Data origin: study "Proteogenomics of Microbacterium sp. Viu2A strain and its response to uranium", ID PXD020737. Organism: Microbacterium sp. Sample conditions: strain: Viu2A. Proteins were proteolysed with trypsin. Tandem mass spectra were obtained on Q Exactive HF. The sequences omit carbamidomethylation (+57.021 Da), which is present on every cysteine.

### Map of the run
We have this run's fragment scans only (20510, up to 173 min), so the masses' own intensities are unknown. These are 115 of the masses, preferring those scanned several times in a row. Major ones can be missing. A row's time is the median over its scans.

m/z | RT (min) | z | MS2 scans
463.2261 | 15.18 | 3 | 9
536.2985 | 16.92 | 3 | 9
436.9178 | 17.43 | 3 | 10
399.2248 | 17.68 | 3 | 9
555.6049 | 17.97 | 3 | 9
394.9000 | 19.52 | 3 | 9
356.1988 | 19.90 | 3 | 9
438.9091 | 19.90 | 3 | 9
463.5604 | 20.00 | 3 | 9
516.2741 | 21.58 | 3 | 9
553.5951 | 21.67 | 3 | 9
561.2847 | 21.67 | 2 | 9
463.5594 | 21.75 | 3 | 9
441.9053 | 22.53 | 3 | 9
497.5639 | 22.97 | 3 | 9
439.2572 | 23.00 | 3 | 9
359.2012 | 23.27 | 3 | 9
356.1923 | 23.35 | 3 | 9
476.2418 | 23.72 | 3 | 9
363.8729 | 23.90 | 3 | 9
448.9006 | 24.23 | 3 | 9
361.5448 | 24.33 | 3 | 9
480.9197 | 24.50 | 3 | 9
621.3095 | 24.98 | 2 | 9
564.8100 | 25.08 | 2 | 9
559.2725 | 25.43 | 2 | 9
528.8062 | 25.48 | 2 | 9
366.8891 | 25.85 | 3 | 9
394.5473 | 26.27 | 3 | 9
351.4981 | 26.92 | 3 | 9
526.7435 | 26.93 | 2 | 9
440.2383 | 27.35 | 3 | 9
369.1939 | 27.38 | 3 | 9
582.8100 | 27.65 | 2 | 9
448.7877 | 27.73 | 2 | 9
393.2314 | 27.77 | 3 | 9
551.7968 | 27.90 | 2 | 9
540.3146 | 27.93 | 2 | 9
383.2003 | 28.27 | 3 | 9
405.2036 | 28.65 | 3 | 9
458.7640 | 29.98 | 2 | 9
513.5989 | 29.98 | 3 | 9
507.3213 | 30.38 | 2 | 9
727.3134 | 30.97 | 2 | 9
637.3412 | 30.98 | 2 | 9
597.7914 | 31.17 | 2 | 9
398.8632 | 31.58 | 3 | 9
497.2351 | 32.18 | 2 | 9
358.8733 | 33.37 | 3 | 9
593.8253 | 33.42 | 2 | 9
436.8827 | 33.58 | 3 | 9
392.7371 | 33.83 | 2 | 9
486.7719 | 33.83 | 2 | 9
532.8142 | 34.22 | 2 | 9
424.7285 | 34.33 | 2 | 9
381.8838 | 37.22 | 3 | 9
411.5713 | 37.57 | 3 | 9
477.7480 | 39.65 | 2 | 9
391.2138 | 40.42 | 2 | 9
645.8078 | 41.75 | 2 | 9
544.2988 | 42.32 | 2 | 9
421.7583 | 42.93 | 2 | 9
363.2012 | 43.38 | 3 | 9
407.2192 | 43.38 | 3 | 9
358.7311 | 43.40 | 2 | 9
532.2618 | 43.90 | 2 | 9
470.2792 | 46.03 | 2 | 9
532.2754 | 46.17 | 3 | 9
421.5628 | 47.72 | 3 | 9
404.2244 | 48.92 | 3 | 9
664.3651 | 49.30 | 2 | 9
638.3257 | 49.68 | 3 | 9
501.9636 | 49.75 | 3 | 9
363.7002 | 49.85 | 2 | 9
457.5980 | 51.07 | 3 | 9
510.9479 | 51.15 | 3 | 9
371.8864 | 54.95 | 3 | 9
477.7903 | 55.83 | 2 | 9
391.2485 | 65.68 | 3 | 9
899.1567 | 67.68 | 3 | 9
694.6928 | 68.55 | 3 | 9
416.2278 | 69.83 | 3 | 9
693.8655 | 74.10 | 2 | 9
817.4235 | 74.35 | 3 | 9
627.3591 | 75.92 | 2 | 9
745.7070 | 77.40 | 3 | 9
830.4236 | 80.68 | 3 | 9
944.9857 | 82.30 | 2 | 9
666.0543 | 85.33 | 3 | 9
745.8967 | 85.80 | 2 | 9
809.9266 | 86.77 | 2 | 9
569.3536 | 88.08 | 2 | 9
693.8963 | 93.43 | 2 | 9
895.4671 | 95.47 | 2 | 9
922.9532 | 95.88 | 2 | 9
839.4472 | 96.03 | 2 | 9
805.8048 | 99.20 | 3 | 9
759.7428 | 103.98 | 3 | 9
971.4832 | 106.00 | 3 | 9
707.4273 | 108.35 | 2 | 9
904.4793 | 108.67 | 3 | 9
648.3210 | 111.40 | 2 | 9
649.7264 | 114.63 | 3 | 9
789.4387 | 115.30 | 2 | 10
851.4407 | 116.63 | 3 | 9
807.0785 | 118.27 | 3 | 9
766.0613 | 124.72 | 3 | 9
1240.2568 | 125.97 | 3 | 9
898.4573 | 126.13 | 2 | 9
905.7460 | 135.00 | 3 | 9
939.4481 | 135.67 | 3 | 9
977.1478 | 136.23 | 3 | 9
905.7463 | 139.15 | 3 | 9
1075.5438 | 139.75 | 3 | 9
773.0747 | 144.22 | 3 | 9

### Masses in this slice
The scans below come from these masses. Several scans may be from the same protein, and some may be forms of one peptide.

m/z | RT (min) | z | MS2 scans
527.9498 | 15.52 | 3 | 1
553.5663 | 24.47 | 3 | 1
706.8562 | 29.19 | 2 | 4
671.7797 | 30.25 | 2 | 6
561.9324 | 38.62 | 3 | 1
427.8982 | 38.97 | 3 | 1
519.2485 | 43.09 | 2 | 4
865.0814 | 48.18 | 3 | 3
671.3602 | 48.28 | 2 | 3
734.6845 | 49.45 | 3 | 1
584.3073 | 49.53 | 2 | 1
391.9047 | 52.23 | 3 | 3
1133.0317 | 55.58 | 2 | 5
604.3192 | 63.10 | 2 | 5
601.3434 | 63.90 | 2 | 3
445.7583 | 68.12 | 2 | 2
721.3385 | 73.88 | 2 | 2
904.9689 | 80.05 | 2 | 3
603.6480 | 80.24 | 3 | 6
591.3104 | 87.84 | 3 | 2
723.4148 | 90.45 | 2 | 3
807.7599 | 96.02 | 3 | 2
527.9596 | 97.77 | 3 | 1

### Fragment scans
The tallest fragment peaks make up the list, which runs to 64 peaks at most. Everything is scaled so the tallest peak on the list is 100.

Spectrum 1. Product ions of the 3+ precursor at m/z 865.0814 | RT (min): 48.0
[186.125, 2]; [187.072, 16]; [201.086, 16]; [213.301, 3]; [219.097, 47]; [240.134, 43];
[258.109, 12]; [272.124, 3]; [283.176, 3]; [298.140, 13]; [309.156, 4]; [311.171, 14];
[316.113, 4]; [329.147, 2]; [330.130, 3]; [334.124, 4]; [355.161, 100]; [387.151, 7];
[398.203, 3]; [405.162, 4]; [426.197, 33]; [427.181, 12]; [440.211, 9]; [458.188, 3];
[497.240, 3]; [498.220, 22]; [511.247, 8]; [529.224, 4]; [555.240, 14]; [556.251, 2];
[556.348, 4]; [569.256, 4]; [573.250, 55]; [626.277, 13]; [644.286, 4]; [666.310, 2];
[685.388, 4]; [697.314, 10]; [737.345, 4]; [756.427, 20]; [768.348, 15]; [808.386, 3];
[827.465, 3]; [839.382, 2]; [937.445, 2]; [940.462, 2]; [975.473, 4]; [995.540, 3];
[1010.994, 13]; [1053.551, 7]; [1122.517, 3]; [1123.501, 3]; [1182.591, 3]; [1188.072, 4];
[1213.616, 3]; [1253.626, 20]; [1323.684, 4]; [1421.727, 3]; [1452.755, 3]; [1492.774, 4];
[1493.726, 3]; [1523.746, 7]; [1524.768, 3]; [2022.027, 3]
Rank 1: AEKKVEAPAEEAPAAAEADAAPAADAE
Chance of being right: 0.99
Peak identities: 355.161 (DAAP internal), 573.250 (y6), 219.097 (y2), 240.134 (APA internal), 426.197 (PAADA internal), 498.220 (PAEEA internal), 756.427 (b7), 1253.626 (b12), 201.086 (b2), 187.072 (AD internal), 555.240 (y6-H2O), 311.171 (b3-H2O), 298.140 (EAP internal), 1010.994 (b21^2+), 626.277 (y7-H2O), 427.181 (PAEE internal), 258.109 (ADA internal), 697.314 (y8-H2O), 440.211 (PAAAE internal), 511.247 (PAAAEA internal), 387.151 (y4-H2O), 1053.551 (b10), 685.388 (b6), 405.162 (y4), 556.348 (b5), 975.473 (b20^2+), 644.286 (y7), 316.113 (y3-H2O), 334.124 (y3), 1492.774 (b15), 1188.072 (b25^2+), 272.124 (AAE internal), 458.188 (y5-H2O), 1182.591 (b11), 1421.727 (b14), 330.130 (AEE internal), 329.147 (ADAA internal)

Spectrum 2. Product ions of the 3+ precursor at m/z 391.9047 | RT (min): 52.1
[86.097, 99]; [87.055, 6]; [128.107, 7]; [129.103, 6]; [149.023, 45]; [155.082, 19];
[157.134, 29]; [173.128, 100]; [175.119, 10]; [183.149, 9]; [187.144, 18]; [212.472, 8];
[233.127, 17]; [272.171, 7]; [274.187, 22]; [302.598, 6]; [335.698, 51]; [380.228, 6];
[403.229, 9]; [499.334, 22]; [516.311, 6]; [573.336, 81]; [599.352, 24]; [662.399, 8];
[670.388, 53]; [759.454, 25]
Rank 1: SILTPYKVPR
Chance of being right: 0.99
Peak identities: 173.128 (a2), 86.097 (imm L/I), 759.454 (y6), 499.334 (y4), 175.119 (y1), 662.399 (y5), 272.171 (y2), 380.228 (y6^2+)

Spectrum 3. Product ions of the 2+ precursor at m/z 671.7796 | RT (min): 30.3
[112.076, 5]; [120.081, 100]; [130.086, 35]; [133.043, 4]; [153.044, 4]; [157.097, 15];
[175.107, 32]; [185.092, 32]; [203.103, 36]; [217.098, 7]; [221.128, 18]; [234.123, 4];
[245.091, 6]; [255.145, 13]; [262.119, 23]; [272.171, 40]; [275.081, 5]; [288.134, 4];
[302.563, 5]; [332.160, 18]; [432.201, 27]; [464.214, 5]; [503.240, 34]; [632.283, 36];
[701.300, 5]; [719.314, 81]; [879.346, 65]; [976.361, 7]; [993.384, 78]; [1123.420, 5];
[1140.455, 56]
Rank 1: TTFNCSEACPR
Chance of being right: 0.99
Peak identities: 120.081 (imm F), 719.314 (y6), 993.384 (y8), 879.346 (y7), 1140.455 (y9), 272.171 (y2), 203.103 (b2), 632.283 (y5), 503.240 (y4), 185.092 (b2-H2O), 175.107 (a2), 432.201 (y3), 262.119 (FN internal), 332.160 (b3-H2O), 255.145 (y2-NH3), 976.361 (y8-NH3), 1123.420 (y9-NH3), 275.081 (NC internal), 701.300 (y6-H2O), 464.214 (b4), 133.043 (imm C(cam)), 234.123 (FN-CO internal)

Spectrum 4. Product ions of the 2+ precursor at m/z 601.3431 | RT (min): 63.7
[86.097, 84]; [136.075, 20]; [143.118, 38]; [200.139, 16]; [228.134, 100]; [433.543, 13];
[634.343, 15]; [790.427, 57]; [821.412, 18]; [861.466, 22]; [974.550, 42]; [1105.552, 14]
Rank 1: INLAGVTVSAEK
Chance of being right: 0.90
Peak identities: 228.134 (b2), 86.097 (imm L/I), 790.427 (y8), 974.550 (y10), 861.466 (y9), 200.139 (a2), 634.343 (y6)

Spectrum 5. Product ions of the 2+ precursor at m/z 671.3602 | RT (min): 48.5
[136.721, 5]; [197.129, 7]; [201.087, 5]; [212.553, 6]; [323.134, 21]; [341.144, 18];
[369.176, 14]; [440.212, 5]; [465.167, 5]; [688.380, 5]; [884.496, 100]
Rank 1: EAASVPVIASGGAGR
Chance of being right: 0.60
Peak identities: 884.496 (y10), 341.144 (b4-H2O), 197.129 (VP internal), 440.212 (b5-H2O), 201.087 (b2), 688.380 (y8)

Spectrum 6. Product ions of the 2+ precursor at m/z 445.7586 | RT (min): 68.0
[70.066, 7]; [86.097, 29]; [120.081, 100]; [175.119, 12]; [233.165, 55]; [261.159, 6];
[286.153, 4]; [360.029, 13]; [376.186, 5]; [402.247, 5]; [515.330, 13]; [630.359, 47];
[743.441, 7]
Rank 1: FLDLVQR
Chance of being right: 0.99
Peak identities: 120.081 (imm F), 233.165 (a2), 630.359 (y5), 86.097 (imm L/I), 515.330 (y4), 175.119 (y1), 743.441 (y6), 261.159 (b2), 402.247 (y3), 376.186 (b3), 286.153 (y2-NH3)

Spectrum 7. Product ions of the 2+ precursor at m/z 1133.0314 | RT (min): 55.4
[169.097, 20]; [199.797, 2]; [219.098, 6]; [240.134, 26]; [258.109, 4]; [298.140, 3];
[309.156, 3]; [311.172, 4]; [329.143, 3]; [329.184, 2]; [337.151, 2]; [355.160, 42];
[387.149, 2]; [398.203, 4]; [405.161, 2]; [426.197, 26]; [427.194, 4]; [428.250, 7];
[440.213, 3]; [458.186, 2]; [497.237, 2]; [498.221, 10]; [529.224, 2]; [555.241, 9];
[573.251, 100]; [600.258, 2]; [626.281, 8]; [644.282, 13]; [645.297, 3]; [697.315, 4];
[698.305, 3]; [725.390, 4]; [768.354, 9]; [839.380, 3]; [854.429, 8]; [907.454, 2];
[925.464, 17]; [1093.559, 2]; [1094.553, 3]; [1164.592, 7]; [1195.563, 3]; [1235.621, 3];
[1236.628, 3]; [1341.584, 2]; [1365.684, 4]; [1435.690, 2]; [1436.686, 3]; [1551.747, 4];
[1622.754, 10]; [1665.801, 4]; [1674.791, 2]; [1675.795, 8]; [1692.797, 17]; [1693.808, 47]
Compared with scan 1, the neutral mass is about 328.17 Da lighter. The peaks in common include scan 1's y2, y4, y6 and y7. Moved by the same mass: scan 1's b7 to 428.250 (b4 here), b10 to 725.390 (b7 here), b11 to 854.429 (b8 here), b12 to 925.464 (b9 here), b14 to 1093.559 (b11 here).
Rank 1: KVEAPAEEAPAAAEADAAPAADAE
Chance of being right: 0.99
Peak identities: 573.251 (y6), 355.160 (DAAP internal), 426.197 (PAADA internal), 240.134 (APA internal), 169.097 (AP internal), 1692.797 (b18), 925.464 (b9), 644.282 (y7), 498.221 (PAEEA internal), 555.241 (y6-H2O), 1675.795 (b18-NH3), 854.429 (b8), 626.281 (y7-H2O), 428.250 (b4), 1164.592 (b12), 219.098 (y2), 697.315 (y8-H2O), 258.109 (ADA internal), 311.172 (APAA internal), 725.390 (b7), 1236.628 (b13 M+1), 1235.621 (b13), 1094.553 (b11 M+1), 329.143 (ADAA internal), 298.140 (EAP internal), 1436.686 (b15 M+1), 440.213 (PAAAE internal), 907.454 (b9-H2O), 1674.791 (b18-H2O), 458.186 (y5-H2O), 387.149 (y4-H2O), 1093.559 (b11), 1435.690 (b15), 405.161 (y4)

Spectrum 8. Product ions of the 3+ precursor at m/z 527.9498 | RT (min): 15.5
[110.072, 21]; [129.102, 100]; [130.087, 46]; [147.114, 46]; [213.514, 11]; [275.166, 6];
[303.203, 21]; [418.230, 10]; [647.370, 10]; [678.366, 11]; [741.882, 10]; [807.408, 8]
Rank 1: VGHRVEEQTKDGVK
Chance of being right: 0.99
Peak identities: 129.102 (a2), 147.114 (y1), 130.087 (y1-NH3), 303.203 (y3), 110.072 (imm H), 678.366 (b6), 647.370 (y6), 418.230 (y4), 741.882 (y13^2+), 807.408 (b7), 275.166 (b5^2+)

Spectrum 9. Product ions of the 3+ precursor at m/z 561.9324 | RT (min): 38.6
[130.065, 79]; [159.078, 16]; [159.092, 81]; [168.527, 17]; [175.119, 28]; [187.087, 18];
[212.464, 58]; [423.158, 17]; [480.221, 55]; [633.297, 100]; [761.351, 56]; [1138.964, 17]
Rank 1: GHDAVVWSAGAGGGSAER
Chance of being right: 0.60
Peak identities: 633.297 (y7), 159.092 (imm W), 761.351 (y9), 480.221 (b5), 175.119 (y1), 159.078 (SA internal)

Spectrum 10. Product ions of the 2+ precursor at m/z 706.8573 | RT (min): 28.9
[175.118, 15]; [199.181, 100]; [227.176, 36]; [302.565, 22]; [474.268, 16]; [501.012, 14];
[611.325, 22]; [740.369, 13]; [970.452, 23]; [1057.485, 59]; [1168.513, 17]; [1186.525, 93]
Rank 1: IIESTEEHGLER
Chance of being right: 0.99
Peak identities: 199.181 (a2), 1186.525 (y10), 1057.485 (y9), 227.176 (b2), 970.452 (y8), 611.325 (y5), 1168.513 (y10-H2O), 474.268 (y4), 175.118 (y1), 740.369 (y6)

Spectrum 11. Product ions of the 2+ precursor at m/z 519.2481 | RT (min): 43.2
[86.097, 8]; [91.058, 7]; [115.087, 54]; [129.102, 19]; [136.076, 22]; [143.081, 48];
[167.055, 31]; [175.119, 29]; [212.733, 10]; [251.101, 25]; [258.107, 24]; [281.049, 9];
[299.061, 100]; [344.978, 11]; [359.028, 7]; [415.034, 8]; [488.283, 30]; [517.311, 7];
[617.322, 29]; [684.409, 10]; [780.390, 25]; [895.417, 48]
Rank 1: AADYEEALR
Chance of being right: 0.99
Peak identities: 115.087 (a2), 895.417 (y7), 143.081 (b2), 488.283 (y4), 617.322 (y5), 175.119 (y1), 780.390 (y6), 258.107 (b3), 136.076 (imm Y), 86.097 (imm L/I)

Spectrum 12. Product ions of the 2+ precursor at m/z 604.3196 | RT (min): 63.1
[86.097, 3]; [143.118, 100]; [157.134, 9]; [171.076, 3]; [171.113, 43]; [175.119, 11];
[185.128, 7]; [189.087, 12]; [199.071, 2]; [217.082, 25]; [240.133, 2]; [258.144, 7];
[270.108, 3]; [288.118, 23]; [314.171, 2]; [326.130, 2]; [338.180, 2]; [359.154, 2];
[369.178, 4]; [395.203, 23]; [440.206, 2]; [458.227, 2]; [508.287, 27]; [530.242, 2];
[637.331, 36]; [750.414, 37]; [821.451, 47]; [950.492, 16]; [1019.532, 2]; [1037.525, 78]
Rank 1: AVSEALEIGYR
Chance of being right: 0.99
Peak identities: 143.118 (a2), 1037.525 (y9), 821.451 (y7), 171.113 (b2), 750.414 (y6), 637.331 (y5), 508.287 (y4), 217.082 (SE internal), 395.203 (y3), 288.118 (SEA internal), 950.492 (y8), 189.087 (SE-CO internal), 175.119 (y1), 157.134 (AL-CO internal), 258.144 (b3), 185.128 (AL internal), 369.178 (b4-H2O), 270.108 (SEA-H2O internal), 86.097 (imm L/I), 338.180 (y2), 199.071 (SE-H2O internal), 240.133 (b3-H2O), 458.227 (b5), 314.171 (EAL internal)

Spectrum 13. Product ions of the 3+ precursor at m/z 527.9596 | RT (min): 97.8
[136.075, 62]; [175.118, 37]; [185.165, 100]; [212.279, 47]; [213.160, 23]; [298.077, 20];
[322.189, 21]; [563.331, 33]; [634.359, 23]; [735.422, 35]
Rank 1: VILTGAYETAQLFR
Chance of being right: 0.90
Peak identities: 185.165 (a2), 136.075 (imm Y), 175.118 (y1), 735.422 (y6), 563.331 (y4), 213.160 (b2), 634.359 (y5), 322.189 (y2)

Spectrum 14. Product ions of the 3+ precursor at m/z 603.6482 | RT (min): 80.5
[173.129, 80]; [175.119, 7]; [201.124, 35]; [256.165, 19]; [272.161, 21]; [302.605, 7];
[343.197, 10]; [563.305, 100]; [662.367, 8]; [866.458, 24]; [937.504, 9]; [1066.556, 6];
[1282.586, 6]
Rank 1: SLAALATDEAGFVPGPHR
Chance of being right: 0.99
Peak identities: 563.305 (y5), 173.129 (a2), 201.124 (b2), 866.458 (y8), 272.161 (b3), 256.165 (LAA internal), 343.197 (b4), 937.504 (y9), 662.367 (y6), 175.119 (y1), 1066.556 (y10)

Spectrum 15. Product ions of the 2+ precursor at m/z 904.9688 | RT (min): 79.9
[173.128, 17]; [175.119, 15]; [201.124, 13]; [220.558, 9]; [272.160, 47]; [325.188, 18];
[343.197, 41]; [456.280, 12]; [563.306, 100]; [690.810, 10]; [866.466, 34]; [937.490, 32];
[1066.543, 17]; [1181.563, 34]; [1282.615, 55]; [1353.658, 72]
The same neutral mass as scan 14, at another charge. The peaks in common include scan 14's b2, b3, b4, y1, y5, y8, y9 and y10.
Rank 1: SLAALATDEAGFVPGPHR
Chance of being right: 0.99
Peak identities: 563.306 (y5), 1353.658 (y13), 1282.615 (y12), 272.160 (b3), 343.197 (b4), 866.466 (y8), 1181.563 (y11), 937.490 (y9), 325.188 (b4-H2O), 173.128 (a2), 1066.543 (y10), 175.119 (y1), 201.124 (b2), 456.280 (b5)

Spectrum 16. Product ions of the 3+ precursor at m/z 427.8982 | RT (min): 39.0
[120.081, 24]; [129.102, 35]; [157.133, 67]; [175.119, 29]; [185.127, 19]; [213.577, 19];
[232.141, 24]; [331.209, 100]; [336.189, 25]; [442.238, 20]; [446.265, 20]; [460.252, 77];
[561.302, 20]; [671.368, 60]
Rank 1: KLSFTGSTEVGR
Chance of being right: 0.90
Peak identities: 331.209 (y3), 460.252 (y4), 175.119 (y1), 120.081 (imm F), 232.141 (y2), 561.302 (y5), 442.238 (y4-H2O)

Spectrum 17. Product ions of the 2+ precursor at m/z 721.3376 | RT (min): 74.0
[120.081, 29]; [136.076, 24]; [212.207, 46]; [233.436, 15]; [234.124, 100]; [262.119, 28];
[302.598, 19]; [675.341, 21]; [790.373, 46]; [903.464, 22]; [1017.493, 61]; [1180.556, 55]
Rank 1: NFYNLDENLGSR
Chance of being right: 0.90
Peak identities: 234.124 (a2), 1017.493 (y9), 1180.556 (y10), 790.373 (y7), 120.081 (imm F), 262.119 (b2), 136.076 (imm Y), 675.341 (y6)

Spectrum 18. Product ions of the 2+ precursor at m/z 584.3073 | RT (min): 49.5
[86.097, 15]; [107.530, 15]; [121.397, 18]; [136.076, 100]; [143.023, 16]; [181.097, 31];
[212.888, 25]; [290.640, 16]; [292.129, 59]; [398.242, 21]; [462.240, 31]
Rank 1: YQITSIPAM[Oxidation]K
Chance of being right: 0.60
Peak identities: 136.076 (imm Y), 292.129 (b2), 462.240 (y4), 398.242 (y4-CH4SO), 86.097 (imm L/I)

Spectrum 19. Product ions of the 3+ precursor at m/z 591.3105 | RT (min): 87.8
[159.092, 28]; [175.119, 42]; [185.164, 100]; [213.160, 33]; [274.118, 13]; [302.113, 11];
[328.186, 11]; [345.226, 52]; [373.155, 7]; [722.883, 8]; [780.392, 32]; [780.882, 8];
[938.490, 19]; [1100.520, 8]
Rank 1: VLDWAMTPERLDAVR
Chance of being right: 0.90
Peak identities: 185.164 (a2), 345.226 (y3), 175.119 (y1), 213.160 (b2), 780.392 (y13^2+), 159.092 (imm W), 938.490 (y8-NH3), 274.118 (DW-CO internal), 302.113 (DW internal), 328.186 (b3), 722.883 (y12^2+), 373.155 (DWA internal)

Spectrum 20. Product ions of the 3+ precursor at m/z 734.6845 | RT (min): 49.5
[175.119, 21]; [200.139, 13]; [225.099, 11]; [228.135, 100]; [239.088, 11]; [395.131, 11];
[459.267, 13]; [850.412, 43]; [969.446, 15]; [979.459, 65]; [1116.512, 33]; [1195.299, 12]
Rank 1: LNLSHGDYSVHENNYANVR
Chance of being right: 0.90
Peak identities: 228.135 (b2), 979.459 (y8), 850.412 (y7), 1116.512 (y9), 175.119 (y1), 969.446 (b9-H2O), 200.139 (a2), 459.267 (y4), 225.099 (SH internal)

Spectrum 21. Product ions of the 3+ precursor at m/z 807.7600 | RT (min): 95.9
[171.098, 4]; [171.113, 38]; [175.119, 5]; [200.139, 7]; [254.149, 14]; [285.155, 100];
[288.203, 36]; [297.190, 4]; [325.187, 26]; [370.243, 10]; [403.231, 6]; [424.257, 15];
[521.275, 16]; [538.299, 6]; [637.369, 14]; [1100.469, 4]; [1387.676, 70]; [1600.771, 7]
Rank 1: GINLPGVAVNVPALSEKDEDDLR
Chance of being right: 0.90
Peak identities: 285.155 (b3), 1387.676 (y12), 171.113 (b2), 288.203 (y2), 325.187 (NLP internal), 424.257 (PGVAV internal), 254.149 (PGV internal), 1600.771 (y14), 538.299 (PGVAVN internal), 403.231 (y3), 175.119 (y1)

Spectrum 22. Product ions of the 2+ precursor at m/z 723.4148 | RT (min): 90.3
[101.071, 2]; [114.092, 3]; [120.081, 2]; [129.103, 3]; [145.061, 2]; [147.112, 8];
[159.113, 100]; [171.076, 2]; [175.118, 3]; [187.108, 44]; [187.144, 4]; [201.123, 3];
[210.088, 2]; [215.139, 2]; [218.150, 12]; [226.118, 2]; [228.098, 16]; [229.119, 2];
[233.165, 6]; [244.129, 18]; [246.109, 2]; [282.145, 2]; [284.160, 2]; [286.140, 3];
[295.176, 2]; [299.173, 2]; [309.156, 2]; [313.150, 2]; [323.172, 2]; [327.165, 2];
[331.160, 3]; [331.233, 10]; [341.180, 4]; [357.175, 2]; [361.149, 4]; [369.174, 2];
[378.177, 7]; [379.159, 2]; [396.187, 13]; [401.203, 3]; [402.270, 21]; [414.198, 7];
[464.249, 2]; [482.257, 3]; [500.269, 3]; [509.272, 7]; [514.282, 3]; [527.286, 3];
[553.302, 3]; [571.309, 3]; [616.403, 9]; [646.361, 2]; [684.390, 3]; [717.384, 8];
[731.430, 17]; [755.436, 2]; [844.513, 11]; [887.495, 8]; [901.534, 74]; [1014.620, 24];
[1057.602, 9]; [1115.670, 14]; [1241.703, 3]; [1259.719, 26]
Rank 1: SVGSTLGLDTIALAK
Chance of being right: 0.99
Peak identities: 159.113 (a2), 901.534 (y9), 187.108 (b2), 1259.719 (y13), 1014.620 (y10), 402.270 (y4), 244.129 (b3), 731.430 (y7), 228.098 (GST-H2O internal), 1115.670 (y11), 218.150 (y2), 844.513 (y8), 331.233 (y3), 616.403 (y6), 147.112 (y1), 414.198 (b5-H2O), 187.144 (TL-CO internal), 286.140 (GLD internal), 1241.703 (y13-H2O), 401.203 (DTIA internal), 129.103 (y1-H2O), 331.160 (b4), 527.286 (b6-H2O), 201.123 (y2-NH3), 215.139 (TL internal), 246.109 (GST internal), 145.061 (GS internal), 226.118 (b3-H2O), 313.150 (b4-H2O), 229.119 (LD internal)

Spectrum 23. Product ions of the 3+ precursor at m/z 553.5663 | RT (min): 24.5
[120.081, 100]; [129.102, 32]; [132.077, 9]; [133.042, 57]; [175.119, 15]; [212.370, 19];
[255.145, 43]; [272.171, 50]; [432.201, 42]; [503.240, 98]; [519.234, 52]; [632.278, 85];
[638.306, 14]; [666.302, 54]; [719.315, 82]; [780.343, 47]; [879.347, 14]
Relative to scan 3, the neutral mass is about 316.13 Da heavier. The peaks in common include scan 3's y2, y3, y4, y5, y6 and y7. Moved by the same mass: scan 3's b2 to 519.234 (b4 here), b4 to 780.343 (b6 here).
Rank 1: CRTTFNCSEACPR
Chance of being right: 0.99
Peak identities: 120.081 (imm F), 503.240 (y4), 632.278 (y5), 719.315 (y6), 133.042 (a1), 666.302 (b5), 519.234 (b4), 272.171 (y2), 780.343 (b6), 255.145 (y2-NH3), 432.201 (y3), 175.119 (y1), 638.306 (a5), 879.347 (y7)

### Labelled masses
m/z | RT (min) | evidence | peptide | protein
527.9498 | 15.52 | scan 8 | VGHRVEEQTKDGVK | rplX
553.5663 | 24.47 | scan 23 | CRTTFNCSEACPR | Succinate dehydrogenase iron-sulfur subunit (A0ACD4B9V7)
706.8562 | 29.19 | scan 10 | IIESTEEHGLER | pyk
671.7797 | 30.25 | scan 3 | TTFNCSEACPR | Succinate dehydrogenase iron-sulfur subunit (A0ACD4B9V7)
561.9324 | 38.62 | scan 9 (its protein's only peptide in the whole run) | GHDAVVWSAGAGGGSAER (uncertain) | SDR family oxidoreductase (A0ACD4BAB1), if the peptide is right (rests on one peptide)
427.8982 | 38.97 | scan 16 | KLSFTGSTEVGR | NAD-dependent succinate-semialdehyde dehydrogenase (A0ACD4B3R4)
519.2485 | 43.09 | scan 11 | AADYEEALR | CoA-acylating methylmalonate-semialdehyde dehydrogenase (A0ACD4B5F0)
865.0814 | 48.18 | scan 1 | AEKKVEAPAEEAPAAAEADAAPAADAE | rpsP
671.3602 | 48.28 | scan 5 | EAASVPVIASGGAGR (uncertain) | hisF, if the peptide is right
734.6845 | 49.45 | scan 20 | LNLSHGDYSVHENNYANVR | pyk
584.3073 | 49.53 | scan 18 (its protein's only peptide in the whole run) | YQITSIPAM[Oxidation]K (uncertain) | trxA, if the peptide is right (rests on one peptide)
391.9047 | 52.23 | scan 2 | SILTPYKVPR | AMP-binding protein (A0AAD3X6T0)
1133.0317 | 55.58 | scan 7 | KVEAPAEEAPAAAEADAAPAADAE | rpsP
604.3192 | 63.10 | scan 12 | AVSEALEIGYR | 2,5-diketo-D-gluconic acid reductase (A0A4Y4B5M7)
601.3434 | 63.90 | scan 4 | INLAGVTVSAEK | ABC transporter substrate-binding protein (A0AAD3ZZX5)
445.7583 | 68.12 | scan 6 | FLDLVQR | CoA-acylating methylmalonate-semialdehyde dehydrogenase (A0ACD4B5F0)
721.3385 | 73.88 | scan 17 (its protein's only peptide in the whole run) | NFYNLDENLGSR | Alpha/beta hydrolase (A0AAD3ZXG1) (rests on one peptide)
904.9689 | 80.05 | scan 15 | SLAALATDEAGFVPGPHR | L-glutamate gamma-semialdehyde dehydrogenase (A0AAD3ZZ11)
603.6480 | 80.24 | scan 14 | SLAALATDEAGFVPGPHR | L-glutamate gamma-semialdehyde dehydrogenase (A0AAD3ZZ11)
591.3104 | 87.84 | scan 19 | VLDWAMTPERLDAVR | L-glutamate gamma-semialdehyde dehydrogenase (A0AAD3ZZ11)
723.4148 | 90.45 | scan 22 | SVGSTLGLDTIALAK | L-glutamate gamma-semialdehyde dehydrogenase (A0AAD3ZZ11)
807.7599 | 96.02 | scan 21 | GINLPGVAVNVPALSEKDEDDLR | pyk
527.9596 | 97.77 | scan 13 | VILTGAYETAQLFR | L-glutamate gamma-semialdehyde dehydrogenase (A0AAD3ZZ11)

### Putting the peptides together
- Scans 1 and 7: 2 peptides of Small ribosomal subunit protein bS16 (rpsP, A0A4Y4B6K9, Microbacterium maritypicum). These scans cover residues 116-142 of its 142 residues.
- Scans 3 and 23: 2 peptides of Succinate dehydrogenase iron-sulfur subunit (NMQ05_06185, A0ACD4B9V7, Microbacterium maritypicum). These scans cover residues 223-235 of its 255 residues.
- Scans 6 and 11: 2 peptides of CoA-acylating methylmalonate-semialdehyde dehydrogenase (NMQ05_15970, A0ACD4B5F0, Microbacterium maritypicum). These scans cover residues 73-79 and 395-403 of its 500 residues.
- Scans 10, 20 and 21: 3 peptides of Pyruvate kinase (pyk, A0AAD4A091, Microbacterium maritypicum). These scans cover residues 33-51, 155-177 and 328-339 of its 482 residues.
- Scans 13, 14, 15, 19 and 22: 4 peptides of L-glutamate gamma-semialdehyde dehydrogenase (F6W70_01005, A0AAD3ZZ11, Microbacterium maritypicum). These scans cover residues 326-340, 452-469, 509-523 and 699-712 of its 1156 residues.